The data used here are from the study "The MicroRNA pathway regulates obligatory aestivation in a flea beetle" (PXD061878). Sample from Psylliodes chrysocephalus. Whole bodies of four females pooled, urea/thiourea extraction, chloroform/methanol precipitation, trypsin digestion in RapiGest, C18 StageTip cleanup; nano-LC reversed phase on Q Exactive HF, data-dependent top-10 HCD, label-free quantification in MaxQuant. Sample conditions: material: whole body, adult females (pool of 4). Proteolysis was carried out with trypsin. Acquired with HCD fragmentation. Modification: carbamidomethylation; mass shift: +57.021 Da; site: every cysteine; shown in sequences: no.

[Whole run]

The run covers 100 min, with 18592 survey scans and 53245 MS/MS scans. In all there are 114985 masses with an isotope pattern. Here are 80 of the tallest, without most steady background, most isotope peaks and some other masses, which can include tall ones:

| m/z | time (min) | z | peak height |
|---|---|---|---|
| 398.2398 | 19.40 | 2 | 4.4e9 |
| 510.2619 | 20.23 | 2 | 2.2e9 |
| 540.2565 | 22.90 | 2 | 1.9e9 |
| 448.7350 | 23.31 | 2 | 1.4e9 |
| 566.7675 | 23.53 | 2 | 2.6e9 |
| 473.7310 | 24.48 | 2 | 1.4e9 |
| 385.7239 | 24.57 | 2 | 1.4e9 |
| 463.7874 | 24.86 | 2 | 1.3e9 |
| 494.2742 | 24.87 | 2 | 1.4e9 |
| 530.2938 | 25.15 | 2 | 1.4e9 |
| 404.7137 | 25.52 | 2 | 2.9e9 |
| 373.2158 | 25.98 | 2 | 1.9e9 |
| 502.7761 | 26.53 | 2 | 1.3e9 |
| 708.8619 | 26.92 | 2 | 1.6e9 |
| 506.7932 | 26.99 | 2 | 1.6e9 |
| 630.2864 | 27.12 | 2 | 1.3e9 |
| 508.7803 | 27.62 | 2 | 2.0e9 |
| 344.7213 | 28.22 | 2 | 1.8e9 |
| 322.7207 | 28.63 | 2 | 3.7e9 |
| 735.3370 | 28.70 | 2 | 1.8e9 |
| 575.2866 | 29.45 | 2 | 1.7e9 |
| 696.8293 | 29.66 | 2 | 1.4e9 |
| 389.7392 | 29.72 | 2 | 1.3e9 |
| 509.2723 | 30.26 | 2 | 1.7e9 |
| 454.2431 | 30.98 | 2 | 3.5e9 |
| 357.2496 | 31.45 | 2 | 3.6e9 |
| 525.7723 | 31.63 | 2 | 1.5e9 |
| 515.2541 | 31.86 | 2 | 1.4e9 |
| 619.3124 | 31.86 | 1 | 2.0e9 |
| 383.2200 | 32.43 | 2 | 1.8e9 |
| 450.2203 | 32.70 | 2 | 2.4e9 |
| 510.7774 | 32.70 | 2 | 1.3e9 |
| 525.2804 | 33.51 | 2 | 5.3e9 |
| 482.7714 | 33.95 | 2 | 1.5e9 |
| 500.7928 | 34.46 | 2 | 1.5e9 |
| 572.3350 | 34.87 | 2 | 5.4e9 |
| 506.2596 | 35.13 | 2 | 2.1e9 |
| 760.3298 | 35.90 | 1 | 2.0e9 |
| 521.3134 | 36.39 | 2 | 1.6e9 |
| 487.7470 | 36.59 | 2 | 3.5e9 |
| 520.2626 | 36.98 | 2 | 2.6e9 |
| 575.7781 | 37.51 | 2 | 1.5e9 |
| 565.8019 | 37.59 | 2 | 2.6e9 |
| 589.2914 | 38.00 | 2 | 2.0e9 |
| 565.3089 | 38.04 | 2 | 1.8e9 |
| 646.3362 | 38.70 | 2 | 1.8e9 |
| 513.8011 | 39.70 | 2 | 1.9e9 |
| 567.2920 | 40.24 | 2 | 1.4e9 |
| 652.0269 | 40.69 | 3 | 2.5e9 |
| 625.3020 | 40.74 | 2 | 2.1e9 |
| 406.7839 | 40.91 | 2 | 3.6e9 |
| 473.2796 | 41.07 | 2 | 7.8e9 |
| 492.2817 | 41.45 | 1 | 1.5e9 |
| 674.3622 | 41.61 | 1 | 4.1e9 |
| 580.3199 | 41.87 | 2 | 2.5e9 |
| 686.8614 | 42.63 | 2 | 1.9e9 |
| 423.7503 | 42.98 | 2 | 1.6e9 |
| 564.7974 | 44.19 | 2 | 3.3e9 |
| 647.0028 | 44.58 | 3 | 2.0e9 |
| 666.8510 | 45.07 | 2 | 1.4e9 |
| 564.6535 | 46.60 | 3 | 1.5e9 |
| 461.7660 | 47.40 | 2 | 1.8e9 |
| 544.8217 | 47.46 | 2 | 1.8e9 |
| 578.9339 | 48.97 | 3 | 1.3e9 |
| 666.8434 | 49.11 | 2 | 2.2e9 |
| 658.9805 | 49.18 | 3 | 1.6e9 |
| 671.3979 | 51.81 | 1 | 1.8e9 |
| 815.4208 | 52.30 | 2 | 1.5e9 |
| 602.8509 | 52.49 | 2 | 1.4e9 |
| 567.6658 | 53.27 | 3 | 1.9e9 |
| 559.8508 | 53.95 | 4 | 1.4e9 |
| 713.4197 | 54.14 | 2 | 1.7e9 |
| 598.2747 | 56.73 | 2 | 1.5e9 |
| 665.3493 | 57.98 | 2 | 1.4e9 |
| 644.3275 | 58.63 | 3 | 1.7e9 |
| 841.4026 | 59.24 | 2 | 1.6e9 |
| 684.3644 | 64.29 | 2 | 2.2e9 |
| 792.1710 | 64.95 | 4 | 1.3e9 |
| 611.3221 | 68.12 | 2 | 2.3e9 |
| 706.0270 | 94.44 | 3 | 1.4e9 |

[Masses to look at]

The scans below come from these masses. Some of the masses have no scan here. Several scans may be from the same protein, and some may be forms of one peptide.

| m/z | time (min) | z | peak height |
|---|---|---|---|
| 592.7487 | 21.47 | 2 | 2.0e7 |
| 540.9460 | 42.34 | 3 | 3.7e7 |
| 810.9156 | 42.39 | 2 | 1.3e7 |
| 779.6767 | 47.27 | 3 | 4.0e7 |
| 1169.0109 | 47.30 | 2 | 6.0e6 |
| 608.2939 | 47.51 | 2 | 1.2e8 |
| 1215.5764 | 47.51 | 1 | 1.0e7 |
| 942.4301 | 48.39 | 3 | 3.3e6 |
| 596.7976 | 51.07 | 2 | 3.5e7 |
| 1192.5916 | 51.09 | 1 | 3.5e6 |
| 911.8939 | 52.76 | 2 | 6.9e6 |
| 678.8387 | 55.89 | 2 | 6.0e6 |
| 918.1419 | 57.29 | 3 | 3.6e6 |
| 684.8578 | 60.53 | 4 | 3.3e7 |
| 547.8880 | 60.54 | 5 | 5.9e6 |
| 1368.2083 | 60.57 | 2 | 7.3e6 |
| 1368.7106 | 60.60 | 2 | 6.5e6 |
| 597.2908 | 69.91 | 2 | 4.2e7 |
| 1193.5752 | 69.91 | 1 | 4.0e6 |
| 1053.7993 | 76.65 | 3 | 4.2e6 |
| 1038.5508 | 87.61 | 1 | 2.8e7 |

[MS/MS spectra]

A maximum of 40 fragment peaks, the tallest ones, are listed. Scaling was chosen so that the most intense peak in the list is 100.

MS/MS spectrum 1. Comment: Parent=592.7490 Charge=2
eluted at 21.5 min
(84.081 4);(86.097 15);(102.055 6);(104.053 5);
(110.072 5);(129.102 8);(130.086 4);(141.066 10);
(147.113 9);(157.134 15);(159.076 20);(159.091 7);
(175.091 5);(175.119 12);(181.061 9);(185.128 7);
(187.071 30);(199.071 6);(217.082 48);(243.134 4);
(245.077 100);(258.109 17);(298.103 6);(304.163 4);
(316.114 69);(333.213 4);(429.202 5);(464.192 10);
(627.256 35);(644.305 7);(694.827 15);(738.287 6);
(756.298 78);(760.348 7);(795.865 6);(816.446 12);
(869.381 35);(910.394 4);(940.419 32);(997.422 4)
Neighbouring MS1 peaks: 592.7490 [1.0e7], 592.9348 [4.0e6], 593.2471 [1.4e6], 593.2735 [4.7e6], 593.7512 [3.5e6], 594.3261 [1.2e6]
Proposed sequence: DEAIEYCER
Confidence: 99%
Lower-ranked matches: n/a
From: NADH dehydrogenase [ubiquinone] iron-sulfur protein 4, mitochondrial (PSYICH_LOCUS11124, A0A9P0D3W8)
Identified fragments:
* 86.097 = L/I immonium
* 102.055 = E immonium
* 157.134 = internal AI-CO
* 175.119 = y1
* 185.128 = internal AI
* 217.082 = a2
* 243.134 = internal IE
* 245.077 = b2
* 298.103 = b3-H2O
* 304.163 = y2
* 316.114 = b3
* 429.202 = b4
* 464.192 = y3
* 627.256 = y4
* 738.287 = y5-H2O
* 756.298 = y5
* 869.381 = y6
* 940.419 = y7

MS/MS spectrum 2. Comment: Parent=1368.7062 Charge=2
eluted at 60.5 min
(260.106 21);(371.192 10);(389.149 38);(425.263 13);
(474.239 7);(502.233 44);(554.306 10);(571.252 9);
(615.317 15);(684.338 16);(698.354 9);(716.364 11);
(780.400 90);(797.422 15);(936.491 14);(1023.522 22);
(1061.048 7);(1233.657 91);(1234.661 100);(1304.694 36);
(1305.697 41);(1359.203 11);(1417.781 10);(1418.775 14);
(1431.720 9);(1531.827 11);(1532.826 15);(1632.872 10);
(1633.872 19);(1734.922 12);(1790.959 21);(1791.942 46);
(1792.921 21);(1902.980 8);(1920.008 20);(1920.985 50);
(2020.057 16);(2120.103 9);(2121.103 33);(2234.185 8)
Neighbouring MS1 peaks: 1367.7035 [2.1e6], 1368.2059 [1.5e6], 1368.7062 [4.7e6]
Proposed sequence: MQELITVEGTTN[Deamidated]LAPISGVPEEHIR at M+1
Confidence: 90%
Lower-ranked matches: n/a
From: NADH dehydrogenase [ubiquinone] iron-sulfur protein 4, mitochondrial (PSYICH_LOCUS11124, A0A9P0D3W8)
Identified fragments:
* 260.106 = b2
* 371.192 = internal QEL
* 389.149 = b3
* 425.263 = y3
* 474.239 = a4
* 502.233 = b4
* 554.306 = y4
* 615.317 = b5
* 698.354 = b6-H2O
* 716.364 = b6
* 780.400 = y6
* 797.422 = b7-H2O
* 936.491 = y8
* 1023.522 = y9
* 1061.048 = y20++
* 1233.657 = y11
* 1234.661 = y11 isotope
* 1304.694 = y12
* 1305.697 = y12 isotope
* 1359.203 = prec-H2O++
* 1417.781 = y13
* 1418.775 = y13 isotope
* 1431.720 = b13
* 1532.826 = y14
* 1633.872 = y15
* 1734.922 = y16
* 1791.942 = y17
* 1902.980 = y18-H2O
* 1920.985 = y18
* 2020.057 = y19
* 2121.103 = y20
* 2234.185 = y21

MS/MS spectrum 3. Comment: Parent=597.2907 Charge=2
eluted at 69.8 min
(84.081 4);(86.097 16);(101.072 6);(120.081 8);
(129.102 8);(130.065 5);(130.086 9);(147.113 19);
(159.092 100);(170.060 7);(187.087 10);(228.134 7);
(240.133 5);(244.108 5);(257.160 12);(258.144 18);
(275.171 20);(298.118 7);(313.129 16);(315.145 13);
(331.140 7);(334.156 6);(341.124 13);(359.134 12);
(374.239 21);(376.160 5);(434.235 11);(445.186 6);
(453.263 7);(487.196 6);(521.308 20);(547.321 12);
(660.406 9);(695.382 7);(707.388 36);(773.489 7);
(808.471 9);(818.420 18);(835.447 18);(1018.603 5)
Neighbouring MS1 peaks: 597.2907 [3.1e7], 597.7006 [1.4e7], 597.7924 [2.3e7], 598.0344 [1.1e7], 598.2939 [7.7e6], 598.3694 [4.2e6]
Proposed sequence: N[Deamidated]GWQWFVQK
Confidence: 98%
Lower-ranked matches: n/a
From: NADH dehydrogenase [ubiquinone] iron-sulfur protein 4, mitochondrial (PSYICH_LOCUS11124, A0A9P0D3W8)
Identified fragments:
* 84.081 = K-NH3 immonium
* 101.072 = Q immonium
* 120.081 = F immonium
* 129.102 = y1-H2O
* 130.086 = y1-NH3
* 147.113 = y1
* 159.092 = W immonium
* 228.134 = internal VQ
* 244.108 = internal GW
* 257.160 = y2-H2O
* 258.144 = y2-NH3
* 275.171 = y2
* 315.145 = internal WQ
* 331.140 = a3
* 334.156 = internal WF
* 341.124 = b3-H2O
* 359.134 = b3
* 374.239 = y3
* 487.196 = b4
* 521.308 = y4
* 707.388 = y5
* 818.420 = y6-NH3
* 835.447 = y6

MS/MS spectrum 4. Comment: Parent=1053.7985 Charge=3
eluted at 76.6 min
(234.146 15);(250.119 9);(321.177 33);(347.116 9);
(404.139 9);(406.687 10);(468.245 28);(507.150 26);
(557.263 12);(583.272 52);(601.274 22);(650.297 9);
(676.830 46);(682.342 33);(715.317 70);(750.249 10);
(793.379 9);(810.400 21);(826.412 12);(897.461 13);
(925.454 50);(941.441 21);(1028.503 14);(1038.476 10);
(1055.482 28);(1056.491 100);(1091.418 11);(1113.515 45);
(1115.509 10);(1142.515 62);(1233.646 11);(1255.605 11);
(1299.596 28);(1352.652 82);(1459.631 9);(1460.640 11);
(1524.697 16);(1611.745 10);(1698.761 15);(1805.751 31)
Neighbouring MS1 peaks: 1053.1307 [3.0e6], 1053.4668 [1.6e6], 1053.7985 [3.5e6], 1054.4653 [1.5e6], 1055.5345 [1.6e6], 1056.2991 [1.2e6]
Proposed sequence: ERWENPLMGWCSSGDPLSNMQVDFSSK at M+2
Confidence: 99%
Lower-ranked matches: n/a
From: NADH dehydrogenase [ubiquinone] iron-sulfur protein 4, mitochondrial (PSYICH_LOCUS11124, A0A9P0D3W8)
Identified fragments:
* 234.146 = y2
* 321.177 = y3
* 347.116 = internal WC
* 404.139 = internal GWC
* 406.687 = b6++
* 468.245 = y4
* 557.263 = b9++
* 583.272 = y5
* 601.274 = b4
* 650.297 = b10++
* 676.830 = y12++
* 682.342 = y6
* 715.317 = b5
* 793.379 = y7-NH3
* 810.400 = y7
* 897.461 = a7
* 925.454 = b7
* 941.441 = y8
* 1028.503 = a8
* 1038.476 = b8-H2O
* 1055.482 = y9
* 1056.491 = b8
* 1113.515 = b9
* 1142.515 = y10
* 1255.605 = y11
* 1299.596 = b10
* 1352.652 = y12
* 1459.631 = b11
* 1460.640 = b11 isotope
* 1524.697 = y14
* 1611.745 = y15
* 1698.761 = y16
* 1805.751 = b15

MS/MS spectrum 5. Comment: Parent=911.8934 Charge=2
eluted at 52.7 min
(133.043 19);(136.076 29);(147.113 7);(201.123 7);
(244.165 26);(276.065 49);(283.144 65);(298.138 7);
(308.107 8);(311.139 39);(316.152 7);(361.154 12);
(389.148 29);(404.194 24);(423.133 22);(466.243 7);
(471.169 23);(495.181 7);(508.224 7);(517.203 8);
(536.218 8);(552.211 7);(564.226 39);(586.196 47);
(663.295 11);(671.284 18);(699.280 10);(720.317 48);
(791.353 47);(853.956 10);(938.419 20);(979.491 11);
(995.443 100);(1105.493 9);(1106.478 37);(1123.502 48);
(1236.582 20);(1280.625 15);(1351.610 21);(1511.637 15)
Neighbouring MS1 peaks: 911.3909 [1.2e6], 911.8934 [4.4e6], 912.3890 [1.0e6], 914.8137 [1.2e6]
Proposed sequence: YFCDIQGFAGVCCPK at M+1
Confidence: 99%
Lower-ranked matches: n/a
From: Inter-alpha-trypsin inhibitor heavy chain H4-like (PSYICH_LOCUS13142, A0A9P0D8H6)
Identified fragments:
* 133.043 = C(cam) immonium
* 136.076 = Y immonium
* 147.113 = y1
* 244.165 = y2
* 276.065 = internal CD
* 283.144 = a2
* 308.107 = internal FC
* 311.139 = b2
* 389.148 = internal CDI
* 404.194 = y3
* 423.133 = internal FCD
* 471.169 = b3
* 517.203 = internal CDIQ
* 536.218 = internal FCDI
* 564.226 = y4
* 586.196 = b4
* 663.295 = y5
* 671.284 = a5
* 699.280 = b5
* 720.317 = y6
* 791.353 = y7
* 938.419 = y8
* 995.443 = y9
* 1106.478 = y10-NH3
* 1123.502 = y10
* 1236.582 = y11
* 1351.610 = y12
* 1511.637 = y13

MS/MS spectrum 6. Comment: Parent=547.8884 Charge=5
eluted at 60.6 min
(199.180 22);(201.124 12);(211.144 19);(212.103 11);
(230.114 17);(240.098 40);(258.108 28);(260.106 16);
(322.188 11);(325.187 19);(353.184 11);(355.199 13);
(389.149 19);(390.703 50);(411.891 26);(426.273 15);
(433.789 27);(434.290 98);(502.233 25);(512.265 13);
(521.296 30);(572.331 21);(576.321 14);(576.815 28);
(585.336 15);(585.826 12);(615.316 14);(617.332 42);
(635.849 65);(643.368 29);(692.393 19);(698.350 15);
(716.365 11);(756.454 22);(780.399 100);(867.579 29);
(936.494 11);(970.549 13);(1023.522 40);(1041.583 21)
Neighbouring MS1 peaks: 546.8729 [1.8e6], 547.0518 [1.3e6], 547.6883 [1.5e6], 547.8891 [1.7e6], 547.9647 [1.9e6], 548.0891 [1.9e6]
Proposed sequence: MQELITVEGTTNLAPISGVPEEHIR at M+1
Confidence: 90%
Lower-ranked matches: n/a
From: NADH dehydrogenase [ubiquinone] iron-sulfur protein 4, mitochondrial (PSYICH_LOCUS11124, A0A9P0D3W8)
Identified fragments:
* 260.106 = b2
* 355.199 = internal PISG
* 389.149 = b3
* 390.703 = y6++
* 411.891 = y11+++
* 502.233 = b4
* 512.265 = y9++
* 615.316 = b5
* 617.332 = y11++
* 698.350 = b6-H2O
* 716.365 = b6
* 780.399 = y6
* 936.494 = y8
* 1023.522 = y9

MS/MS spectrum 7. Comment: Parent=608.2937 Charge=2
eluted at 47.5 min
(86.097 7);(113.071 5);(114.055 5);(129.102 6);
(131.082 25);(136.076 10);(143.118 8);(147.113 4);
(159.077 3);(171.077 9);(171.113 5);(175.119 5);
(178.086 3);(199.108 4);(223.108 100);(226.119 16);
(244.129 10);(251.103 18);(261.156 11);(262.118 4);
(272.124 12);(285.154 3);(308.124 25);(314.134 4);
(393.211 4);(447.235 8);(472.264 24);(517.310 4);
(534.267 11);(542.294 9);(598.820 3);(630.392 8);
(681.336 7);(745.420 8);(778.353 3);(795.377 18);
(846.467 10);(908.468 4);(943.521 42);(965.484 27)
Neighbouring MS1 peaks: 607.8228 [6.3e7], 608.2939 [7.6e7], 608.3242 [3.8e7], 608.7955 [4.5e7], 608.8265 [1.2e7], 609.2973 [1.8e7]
Proposed sequence: SYGINFSWNK
Confidence: 99%
Lower-ranked matches: n/a
From: NADH dehydrogenase [ubiquinone] iron-sulfur protein 4, mitochondrial (PSYICH_LOCUS11124, A0A9P0D3W8)
Identified fragments:
* 86.097 = L/I immonium
* 129.102 = y1-H2O
* 136.076 = Y immonium
* 143.118 = internal GI-CO
* 147.113 = y1
* 171.113 = internal GI
* 223.108 = a2
* 244.129 = y2-NH3
* 251.103 = b2
* 261.156 = y2
* 262.118 = internal NF
* 285.154 = internal GIN
* 308.124 = b3
* 447.235 = y3
* 534.267 = y4
* 681.336 = y5
* 778.353 = y6-NH3
* 795.377 = y6
* 908.468 = y7
* 965.484 = y8

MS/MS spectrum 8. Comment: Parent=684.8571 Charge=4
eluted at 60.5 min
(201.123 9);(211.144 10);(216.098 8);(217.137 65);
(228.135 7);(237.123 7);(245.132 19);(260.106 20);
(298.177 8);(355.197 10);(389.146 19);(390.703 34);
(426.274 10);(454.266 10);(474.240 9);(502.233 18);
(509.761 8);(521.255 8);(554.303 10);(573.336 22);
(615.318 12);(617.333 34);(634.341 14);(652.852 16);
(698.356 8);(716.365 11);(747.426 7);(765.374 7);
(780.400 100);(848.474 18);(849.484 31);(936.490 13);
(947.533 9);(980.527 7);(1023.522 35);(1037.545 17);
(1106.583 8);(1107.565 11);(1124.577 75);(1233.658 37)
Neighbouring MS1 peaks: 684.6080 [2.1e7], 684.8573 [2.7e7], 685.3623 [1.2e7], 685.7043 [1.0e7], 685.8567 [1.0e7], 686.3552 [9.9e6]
Proposed sequence: MQELITVEGTTNLAPISGVPEEHIR at M+2
Confidence: 70%
Lower-ranked matches: MQELITVEGTTN[Deamidated]LAPISGVPEEHIR at M+1, 15%
Either deamidation, or the instrument picked a heavier isotope.
From: NADH dehydrogenase [ubiquinone] iron-sulfur protein 4, mitochondrial (PSYICH_LOCUS11124, A0A9P0D3W8)
Identified fragments under the best match:
* 201.123 = internal TV
* 211.144 = internal PI
* 216.098 = internal TN
* 228.135 = internal NL
* 260.106 = b2
* 298.177 = internal PIS
* 355.197 = internal PISG
* 389.146 = b3
* 390.703 = y6++
* 454.266 = internal PISGV
* 474.240 = a4
* 502.233 = b4
* 554.303 = y4
* 615.318 = b5
* 617.333 = y11++
* 652.852 = y12++
* 698.356 = b6-H2O
* 716.365 = b6
* 780.400 = y6
* 936.490 = y8
* 1023.522 = y9
* 1233.658 = y11

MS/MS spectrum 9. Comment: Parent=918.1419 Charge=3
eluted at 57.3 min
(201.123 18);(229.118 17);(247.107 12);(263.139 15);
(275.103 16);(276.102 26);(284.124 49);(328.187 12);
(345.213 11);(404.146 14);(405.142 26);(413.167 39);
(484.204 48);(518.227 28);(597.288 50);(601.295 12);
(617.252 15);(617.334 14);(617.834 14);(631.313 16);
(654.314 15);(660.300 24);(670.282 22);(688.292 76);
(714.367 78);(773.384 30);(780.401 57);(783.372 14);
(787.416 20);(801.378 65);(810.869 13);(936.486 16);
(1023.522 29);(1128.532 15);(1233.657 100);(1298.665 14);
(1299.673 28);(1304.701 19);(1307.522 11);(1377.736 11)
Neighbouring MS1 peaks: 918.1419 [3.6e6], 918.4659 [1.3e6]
Proposed sequence: M[Oxidation]QELITVEGTTNLAPISGVPEEHIR at M+2
Confidence: 90%
Lower-ranked matches: n/a
From: NADH dehydrogenase [ubiquinone] iron-sulfur protein 4, mitochondrial (PSYICH_LOCUS11124, A0A9P0D3W8)
Identified fragments:
* 276.102 = b2
* 405.142 = b3
* 518.227 = b4
* 617.334 = y11++
* 617.834 = y11++ isotope
* 631.313 = b5
* 780.401 = y6
* 936.486 = y8
* 1023.522 = y9
* 1233.657 = y11
* 1304.701 = y12

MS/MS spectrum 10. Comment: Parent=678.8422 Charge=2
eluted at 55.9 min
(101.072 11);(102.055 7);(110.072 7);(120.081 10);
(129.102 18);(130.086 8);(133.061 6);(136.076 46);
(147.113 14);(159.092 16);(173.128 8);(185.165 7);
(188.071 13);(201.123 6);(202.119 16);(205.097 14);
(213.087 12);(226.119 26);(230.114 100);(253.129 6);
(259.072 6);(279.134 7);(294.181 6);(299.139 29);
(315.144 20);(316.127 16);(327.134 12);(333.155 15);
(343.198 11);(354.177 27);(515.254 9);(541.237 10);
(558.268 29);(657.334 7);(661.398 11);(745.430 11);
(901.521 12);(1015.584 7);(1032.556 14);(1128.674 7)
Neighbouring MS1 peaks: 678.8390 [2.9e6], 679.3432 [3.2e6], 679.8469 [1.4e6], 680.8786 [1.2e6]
Proposed sequence: unidentified

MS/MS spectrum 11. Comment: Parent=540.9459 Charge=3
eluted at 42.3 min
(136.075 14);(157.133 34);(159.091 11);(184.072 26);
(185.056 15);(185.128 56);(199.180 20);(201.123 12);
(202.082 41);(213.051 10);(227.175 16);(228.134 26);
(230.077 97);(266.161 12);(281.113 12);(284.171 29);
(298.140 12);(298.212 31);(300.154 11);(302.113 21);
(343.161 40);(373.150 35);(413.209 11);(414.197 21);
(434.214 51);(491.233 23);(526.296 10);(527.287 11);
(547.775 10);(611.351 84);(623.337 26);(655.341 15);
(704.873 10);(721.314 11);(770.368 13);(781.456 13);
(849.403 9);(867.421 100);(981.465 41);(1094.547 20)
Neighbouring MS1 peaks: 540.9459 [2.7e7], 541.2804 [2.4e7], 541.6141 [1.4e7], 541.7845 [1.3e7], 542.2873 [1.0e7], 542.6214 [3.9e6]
Proposed sequence: NDIALLNPDEIEHK
Confidence: 99%
Lower-ranked matches: n/a
From: NADH dehydrogenase [ubiquinone] iron-sulfur protein 4, mitochondrial (PSYICH_LOCUS11124, A0A9P0D3W8)
Identified fragments:
* 157.133 = internal IA-CO
* 185.128 = internal IA
* 199.180 = internal LL-CO
* 202.082 = a2
* 213.051 = b2-NH3
* 227.175 = internal LL
* 228.134 = internal LN
* 230.077 = b2
* 266.161 = y2-H2O
* 284.171 = y2
* 298.212 = internal IAL
* 300.154 = internal DIA
* 343.161 = b3
* 413.209 = y3
* 414.197 = b4
* 434.214 = y7++
* 491.233 = y8++
* 526.296 = y4
* 527.287 = b5
* 547.775 = y9++
* 623.337 = b6-NH3
* 655.341 = y5
* 721.314 = internal PDEIEH
* 770.368 = y6
* 849.403 = y7-H2O
* 867.421 = y7
* 981.465 = y8
* 1094.547 = y9

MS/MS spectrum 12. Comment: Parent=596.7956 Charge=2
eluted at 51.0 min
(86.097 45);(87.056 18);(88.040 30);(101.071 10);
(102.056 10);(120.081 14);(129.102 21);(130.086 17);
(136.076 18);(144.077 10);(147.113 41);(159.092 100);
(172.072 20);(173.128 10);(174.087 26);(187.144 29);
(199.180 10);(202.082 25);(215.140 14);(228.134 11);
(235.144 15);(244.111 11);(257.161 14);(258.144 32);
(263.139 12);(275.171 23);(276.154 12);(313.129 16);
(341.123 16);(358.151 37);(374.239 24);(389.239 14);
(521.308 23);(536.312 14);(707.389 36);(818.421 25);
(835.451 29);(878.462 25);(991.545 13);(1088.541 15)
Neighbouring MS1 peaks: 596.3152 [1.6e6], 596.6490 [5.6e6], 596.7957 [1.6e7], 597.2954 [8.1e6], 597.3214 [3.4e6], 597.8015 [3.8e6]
Compared with scan 3, this peptide measures about 0.99 Da lighter. Recurring here: that scan's y1, y2, y3, y4, y5 and y6. Moved by the same mass: scan 3's b3 to 358.151.
Proposed sequence: NGWQWFVQK
Confidence: 90%
Lower-ranked matches: n/a
From: NADH dehydrogenase [ubiquinone] iron-sulfur protein 4, mitochondrial (PSYICH_LOCUS11124, A0A9P0D3W8)
Identified fragments:
* 87.056 = a1
* 101.071 = Q immonium
* 120.081 = F immonium
* 129.102 = y1-H2O
* 130.086 = y1-NH3
* 144.077 = a2
* 147.113 = y1
* 159.092 = W immonium
* 172.072 = b2
* 228.134 = internal VQ
* 257.161 = y2-H2O
* 258.144 = y2-NH3
* 275.171 = y2
* 341.123 = b3-NH3
* 358.151 = b3
* 374.239 = y3
* 521.308 = y4
* 707.389 = y5
* 818.421 = y6-NH3
* 835.451 = y6

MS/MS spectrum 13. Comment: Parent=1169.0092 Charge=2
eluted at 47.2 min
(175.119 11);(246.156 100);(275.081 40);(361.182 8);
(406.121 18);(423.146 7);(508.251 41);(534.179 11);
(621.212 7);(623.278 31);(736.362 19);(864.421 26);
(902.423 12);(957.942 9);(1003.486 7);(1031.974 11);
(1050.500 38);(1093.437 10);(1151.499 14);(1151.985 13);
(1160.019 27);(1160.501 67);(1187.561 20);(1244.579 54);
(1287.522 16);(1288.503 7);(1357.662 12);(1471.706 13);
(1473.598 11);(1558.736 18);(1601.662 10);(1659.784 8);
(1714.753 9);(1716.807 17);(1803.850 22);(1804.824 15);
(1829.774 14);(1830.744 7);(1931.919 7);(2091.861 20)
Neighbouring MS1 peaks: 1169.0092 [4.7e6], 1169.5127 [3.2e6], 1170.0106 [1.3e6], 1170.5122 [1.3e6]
Proposed sequence: NCMQSGTSNIGHWQIDFDAR
Confidence: 99%
Lower-ranked matches: n/a
From: NADH dehydrogenase [ubiquinone] iron-sulfur protein 4, mitochondrial (PSYICH_LOCUS11124, A0A9P0D3W8)
Identified fragments:
* 175.119 = y1
* 246.156 = y2
* 275.081 = b2
* 361.182 = y3
* 406.121 = b3
* 508.251 = y4
* 534.179 = b4
* 621.212 = b5
* 623.278 = y5
* 736.362 = y6
* 864.421 = y7
* 902.423 = y16++
* 957.942 = y17-NH3++
* 1031.974 = y18++
* 1050.500 = y8
* 1093.437 = b10
* 1160.501 = prec-NH3++
* 1187.561 = y9
* 1244.579 = y10
* 1287.522 = b12
* 1357.662 = y11
* 1471.706 = y12
* 1473.598 = b13
* 1558.736 = y13
* 1601.662 = b14
* 1659.784 = y14
* 1714.753 = b15
* 1716.807 = y15
* 1803.850 = y16
* 1829.774 = b16
* 2091.861 = b18

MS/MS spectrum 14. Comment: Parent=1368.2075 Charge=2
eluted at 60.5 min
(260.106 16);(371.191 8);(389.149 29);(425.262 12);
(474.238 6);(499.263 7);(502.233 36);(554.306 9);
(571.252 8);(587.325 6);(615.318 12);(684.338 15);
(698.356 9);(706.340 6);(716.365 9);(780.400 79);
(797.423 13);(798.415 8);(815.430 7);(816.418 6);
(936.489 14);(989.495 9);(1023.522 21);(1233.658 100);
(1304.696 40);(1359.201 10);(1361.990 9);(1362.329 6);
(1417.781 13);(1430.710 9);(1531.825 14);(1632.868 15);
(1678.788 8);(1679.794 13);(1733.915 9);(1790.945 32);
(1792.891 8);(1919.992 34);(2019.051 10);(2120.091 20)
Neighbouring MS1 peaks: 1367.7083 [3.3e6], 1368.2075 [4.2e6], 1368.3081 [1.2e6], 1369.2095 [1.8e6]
Proposed sequence: MQELITVEGTTNLAPISGVPEEHIR at M+1
Confidence: 99%
Lower-ranked matches: n/a
From: NADH dehydrogenase [ubiquinone] iron-sulfur protein 4, mitochondrial (PSYICH_LOCUS11124, A0A9P0D3W8)
Identified fragments:
* 260.106 = b2
* 371.191 = internal QEL
* 389.149 = b3
* 425.262 = y3
* 474.238 = a4
* 502.233 = b4
* 554.306 = y4
* 587.325 = a5
* 615.318 = b5
* 698.356 = b6-H2O
* 716.365 = b6
* 780.400 = y6
* 797.423 = b7-H2O
* 815.430 = b7
* 936.489 = y8
* 1023.522 = y9
* 1233.658 = y11
* 1304.696 = y12
* 1359.201 = prec-NH3++
* 1417.781 = y13
* 1430.710 = b13
* 1531.825 = y14
* 1632.868 = y15
* 1733.915 = y16
* 1790.945 = y17
* 1919.992 = y18
* 2019.051 = y19
* 2120.091 = y20

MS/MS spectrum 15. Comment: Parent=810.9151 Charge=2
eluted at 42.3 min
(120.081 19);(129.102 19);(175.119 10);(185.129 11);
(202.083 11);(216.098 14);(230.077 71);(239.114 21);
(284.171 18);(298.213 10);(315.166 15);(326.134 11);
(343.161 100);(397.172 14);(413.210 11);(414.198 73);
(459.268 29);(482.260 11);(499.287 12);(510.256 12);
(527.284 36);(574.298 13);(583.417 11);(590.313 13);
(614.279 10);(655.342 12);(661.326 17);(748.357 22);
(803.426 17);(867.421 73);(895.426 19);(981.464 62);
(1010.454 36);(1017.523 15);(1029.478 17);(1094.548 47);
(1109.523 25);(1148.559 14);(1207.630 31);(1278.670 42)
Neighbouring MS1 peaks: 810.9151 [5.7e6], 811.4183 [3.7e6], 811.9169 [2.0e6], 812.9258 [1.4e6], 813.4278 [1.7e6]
The same neutral mass as scan 11, in a different charge state and at about the same time. The peaks in common include scan 11's b4, b5, y2, y3, y5, y7, y8 and y9.
Proposed sequence: NDIALLNPDEIEHK
Confidence: 99%
Lower-ranked matches: n/a
From: NADH dehydrogenase [ubiquinone] iron-sulfur protein 4, mitochondrial (PSYICH_LOCUS11124, A0A9P0D3W8)
Identified fragments:
* 129.102 = y1-H2O
* 185.129 = internal IA
* 202.083 = a2
* 230.077 = b2
* 284.171 = y2
* 298.213 = internal IAL
* 315.166 = a3
* 326.134 = b3-NH3
* 343.161 = b3
* 397.172 = b4-NH3
* 413.210 = y3
* 414.198 = b4
* 499.287 = a5
* 510.256 = b5-NH3
* 527.284 = b5
* 655.342 = y5
* 867.421 = y7
* 981.464 = y8
* 1094.548 = y9
* 1207.630 = y10
* 1278.670 = y11

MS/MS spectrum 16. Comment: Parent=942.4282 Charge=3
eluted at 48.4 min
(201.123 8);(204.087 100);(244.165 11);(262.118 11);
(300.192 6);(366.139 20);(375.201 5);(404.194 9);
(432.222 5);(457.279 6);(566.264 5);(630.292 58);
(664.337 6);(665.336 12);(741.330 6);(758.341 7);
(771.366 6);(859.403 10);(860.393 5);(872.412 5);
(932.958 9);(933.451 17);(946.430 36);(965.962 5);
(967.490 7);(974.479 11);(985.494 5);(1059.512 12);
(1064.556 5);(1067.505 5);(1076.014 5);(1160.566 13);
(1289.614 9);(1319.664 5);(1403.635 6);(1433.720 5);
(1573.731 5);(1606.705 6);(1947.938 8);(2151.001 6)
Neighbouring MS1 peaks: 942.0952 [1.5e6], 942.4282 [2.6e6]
Proposed sequence: FNLGLNETISTQPECPK with an N-glycan of about 876 Da, composition not settled, taking the precursor as the M+1 isotope peak
Confidence: 90%
Lower-ranked matches: n/a
From: Inter-alpha-trypsin inhibitor heavy chain H4-like (PSYICH_LOCUS13142, A0A9P0D8H6)
Identified fragments:
* 201.123 = internal IS
* 204.087 = HexNAc oxonium
* 244.165 = y2
* 262.118 = b2
* 366.139 = HexHexNAc oxonium
* 375.201 = b3
* 404.194 = y3
* 432.222 = b4
* 630.292 = y5
* 741.330 = y6-NH3
* 758.341 = y6
* 771.366 = b7-NH3
* 859.403 = y7
* 872.412 = b8-NH3
* 946.430 = y8
* 974.479 = Y0++
* 985.494 = b9-NH3
* 1059.512 = y9
* 1076.014 = Y1++
* 1160.566 = y10
* 1289.614 = y11
* 1403.635 = y12
* 1573.731 = y14
* 1947.938 = Y0
* 2151.001 = Y1

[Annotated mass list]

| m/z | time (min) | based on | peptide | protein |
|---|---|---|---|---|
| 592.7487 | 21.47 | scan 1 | DEAIEYCER | NADH dehydrogenase [ubiquinone] iron-sulfur protein 4, mitochondrial (A0A9P0D3W8) |
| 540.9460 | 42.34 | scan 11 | NDIALLNPDEIEHK | NADH dehydrogenase [ubiquinone] iron-sulfur protein 4, mitochondrial (A0A9P0D3W8) |
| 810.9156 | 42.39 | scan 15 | NDIALLNPDEIEHK | NADH dehydrogenase [ubiquinone] iron-sulfur protein 4, mitochondrial (A0A9P0D3W8) |
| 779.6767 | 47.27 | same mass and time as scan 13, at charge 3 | NCMQSGTSNIGHWQIDFDAR | NADH dehydrogenase [ubiquinone] iron-sulfur protein 4, mitochondrial (A0A9P0D3W8) |
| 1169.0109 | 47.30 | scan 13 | NCMQSGTSNIGHWQIDFDAR | NADH dehydrogenase [ubiquinone] iron-sulfur protein 4, mitochondrial (A0A9P0D3W8) |
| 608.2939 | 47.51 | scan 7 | SYGINFSWNK | NADH dehydrogenase [ubiquinone] iron-sulfur protein 4, mitochondrial (A0A9P0D3W8) |
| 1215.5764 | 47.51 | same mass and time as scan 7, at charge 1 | SYGINFSWNK | NADH dehydrogenase [ubiquinone] iron-sulfur protein 4, mitochondrial (A0A9P0D3W8) |
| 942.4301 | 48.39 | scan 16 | FNLGLNETISTQPECPK with an N-glycan of about 876 Da, composition not settled, taking the precursor as the M+1 isotope peak | Inter-alpha-trypsin inhibitor heavy chain H4-like (A0A9P0D8H6) |
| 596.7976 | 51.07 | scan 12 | NGWQWFVQK | NADH dehydrogenase [ubiquinone] iron-sulfur protein 4, mitochondrial (A0A9P0D3W8) |
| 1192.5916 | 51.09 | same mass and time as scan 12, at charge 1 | NGWQWFVQK | NADH dehydrogenase [ubiquinone] iron-sulfur protein 4, mitochondrial (A0A9P0D3W8) |
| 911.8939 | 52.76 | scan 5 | YFCDIQGFAGVCCPK at M+1 | Inter-alpha-trypsin inhibitor heavy chain H4-like (A0A9P0D8H6) |
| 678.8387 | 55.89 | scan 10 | no label | - |
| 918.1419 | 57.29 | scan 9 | M[Oxidation]QELITVEGTTNLAPISGVPEEHIR at M+2 | NADH dehydrogenase [ubiquinone] iron-sulfur protein 4, mitochondrial (A0A9P0D3W8) |
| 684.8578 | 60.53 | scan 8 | MQELITVEGTTNLAPISGVPEEHIR at M+2 (uncertain) | NADH dehydrogenase [ubiquinone] iron-sulfur protein 4, mitochondrial (A0A9P0D3W8) |
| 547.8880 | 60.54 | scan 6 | MQELITVEGTTNLAPISGVPEEHIR at M+1 | NADH dehydrogenase [ubiquinone] iron-sulfur protein 4, mitochondrial (A0A9P0D3W8) |
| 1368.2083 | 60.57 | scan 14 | MQELITVEGTTNLAPISGVPEEHIR at M+1 | NADH dehydrogenase [ubiquinone] iron-sulfur protein 4, mitochondrial (A0A9P0D3W8) |
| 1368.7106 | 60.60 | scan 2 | MQELITVEGTTN[Deamidated]LAPISGVPEEHIR at M+1 | NADH dehydrogenase [ubiquinone] iron-sulfur protein 4, mitochondrial (A0A9P0D3W8) |
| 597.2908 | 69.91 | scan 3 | N[Deamidated]GWQWFVQK | NADH dehydrogenase [ubiquinone] iron-sulfur protein 4, mitochondrial (A0A9P0D3W8) |
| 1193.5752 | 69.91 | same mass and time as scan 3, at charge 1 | N[Deamidated]GWQWFVQK | NADH dehydrogenase [ubiquinone] iron-sulfur protein 4, mitochondrial (A0A9P0D3W8) |
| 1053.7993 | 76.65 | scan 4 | ERWENPLMGWCSSGDPLSNMQVDFSSK at M+2 | NADH dehydrogenase [ubiquinone] iron-sulfur protein 4, mitochondrial (A0A9P0D3W8) |
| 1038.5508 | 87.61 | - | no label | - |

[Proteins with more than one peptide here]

- Scans 1, 2, 3, 4, 6, 7, 8, 9, 11, 12, 13, 14 and 15: 7 peptides of NADH dehydrogenase [ubiquinone] iron-sulfur protein 4, mitochondrial (PSYICH_LOCUS11124, A0A9P0D3W8). These scans cover residues 39-52, 55-79, 91-155 and 166-175 of its 182 residues.
- Scans 5 and 16: 2 peptides of Inter-alpha-trypsin inhibitor heavy chain H4-like (PSYICH_LOCUS13142, A0A9P0D8H6). These scans cover residues 804-820 and 851-865 of its 865 residues.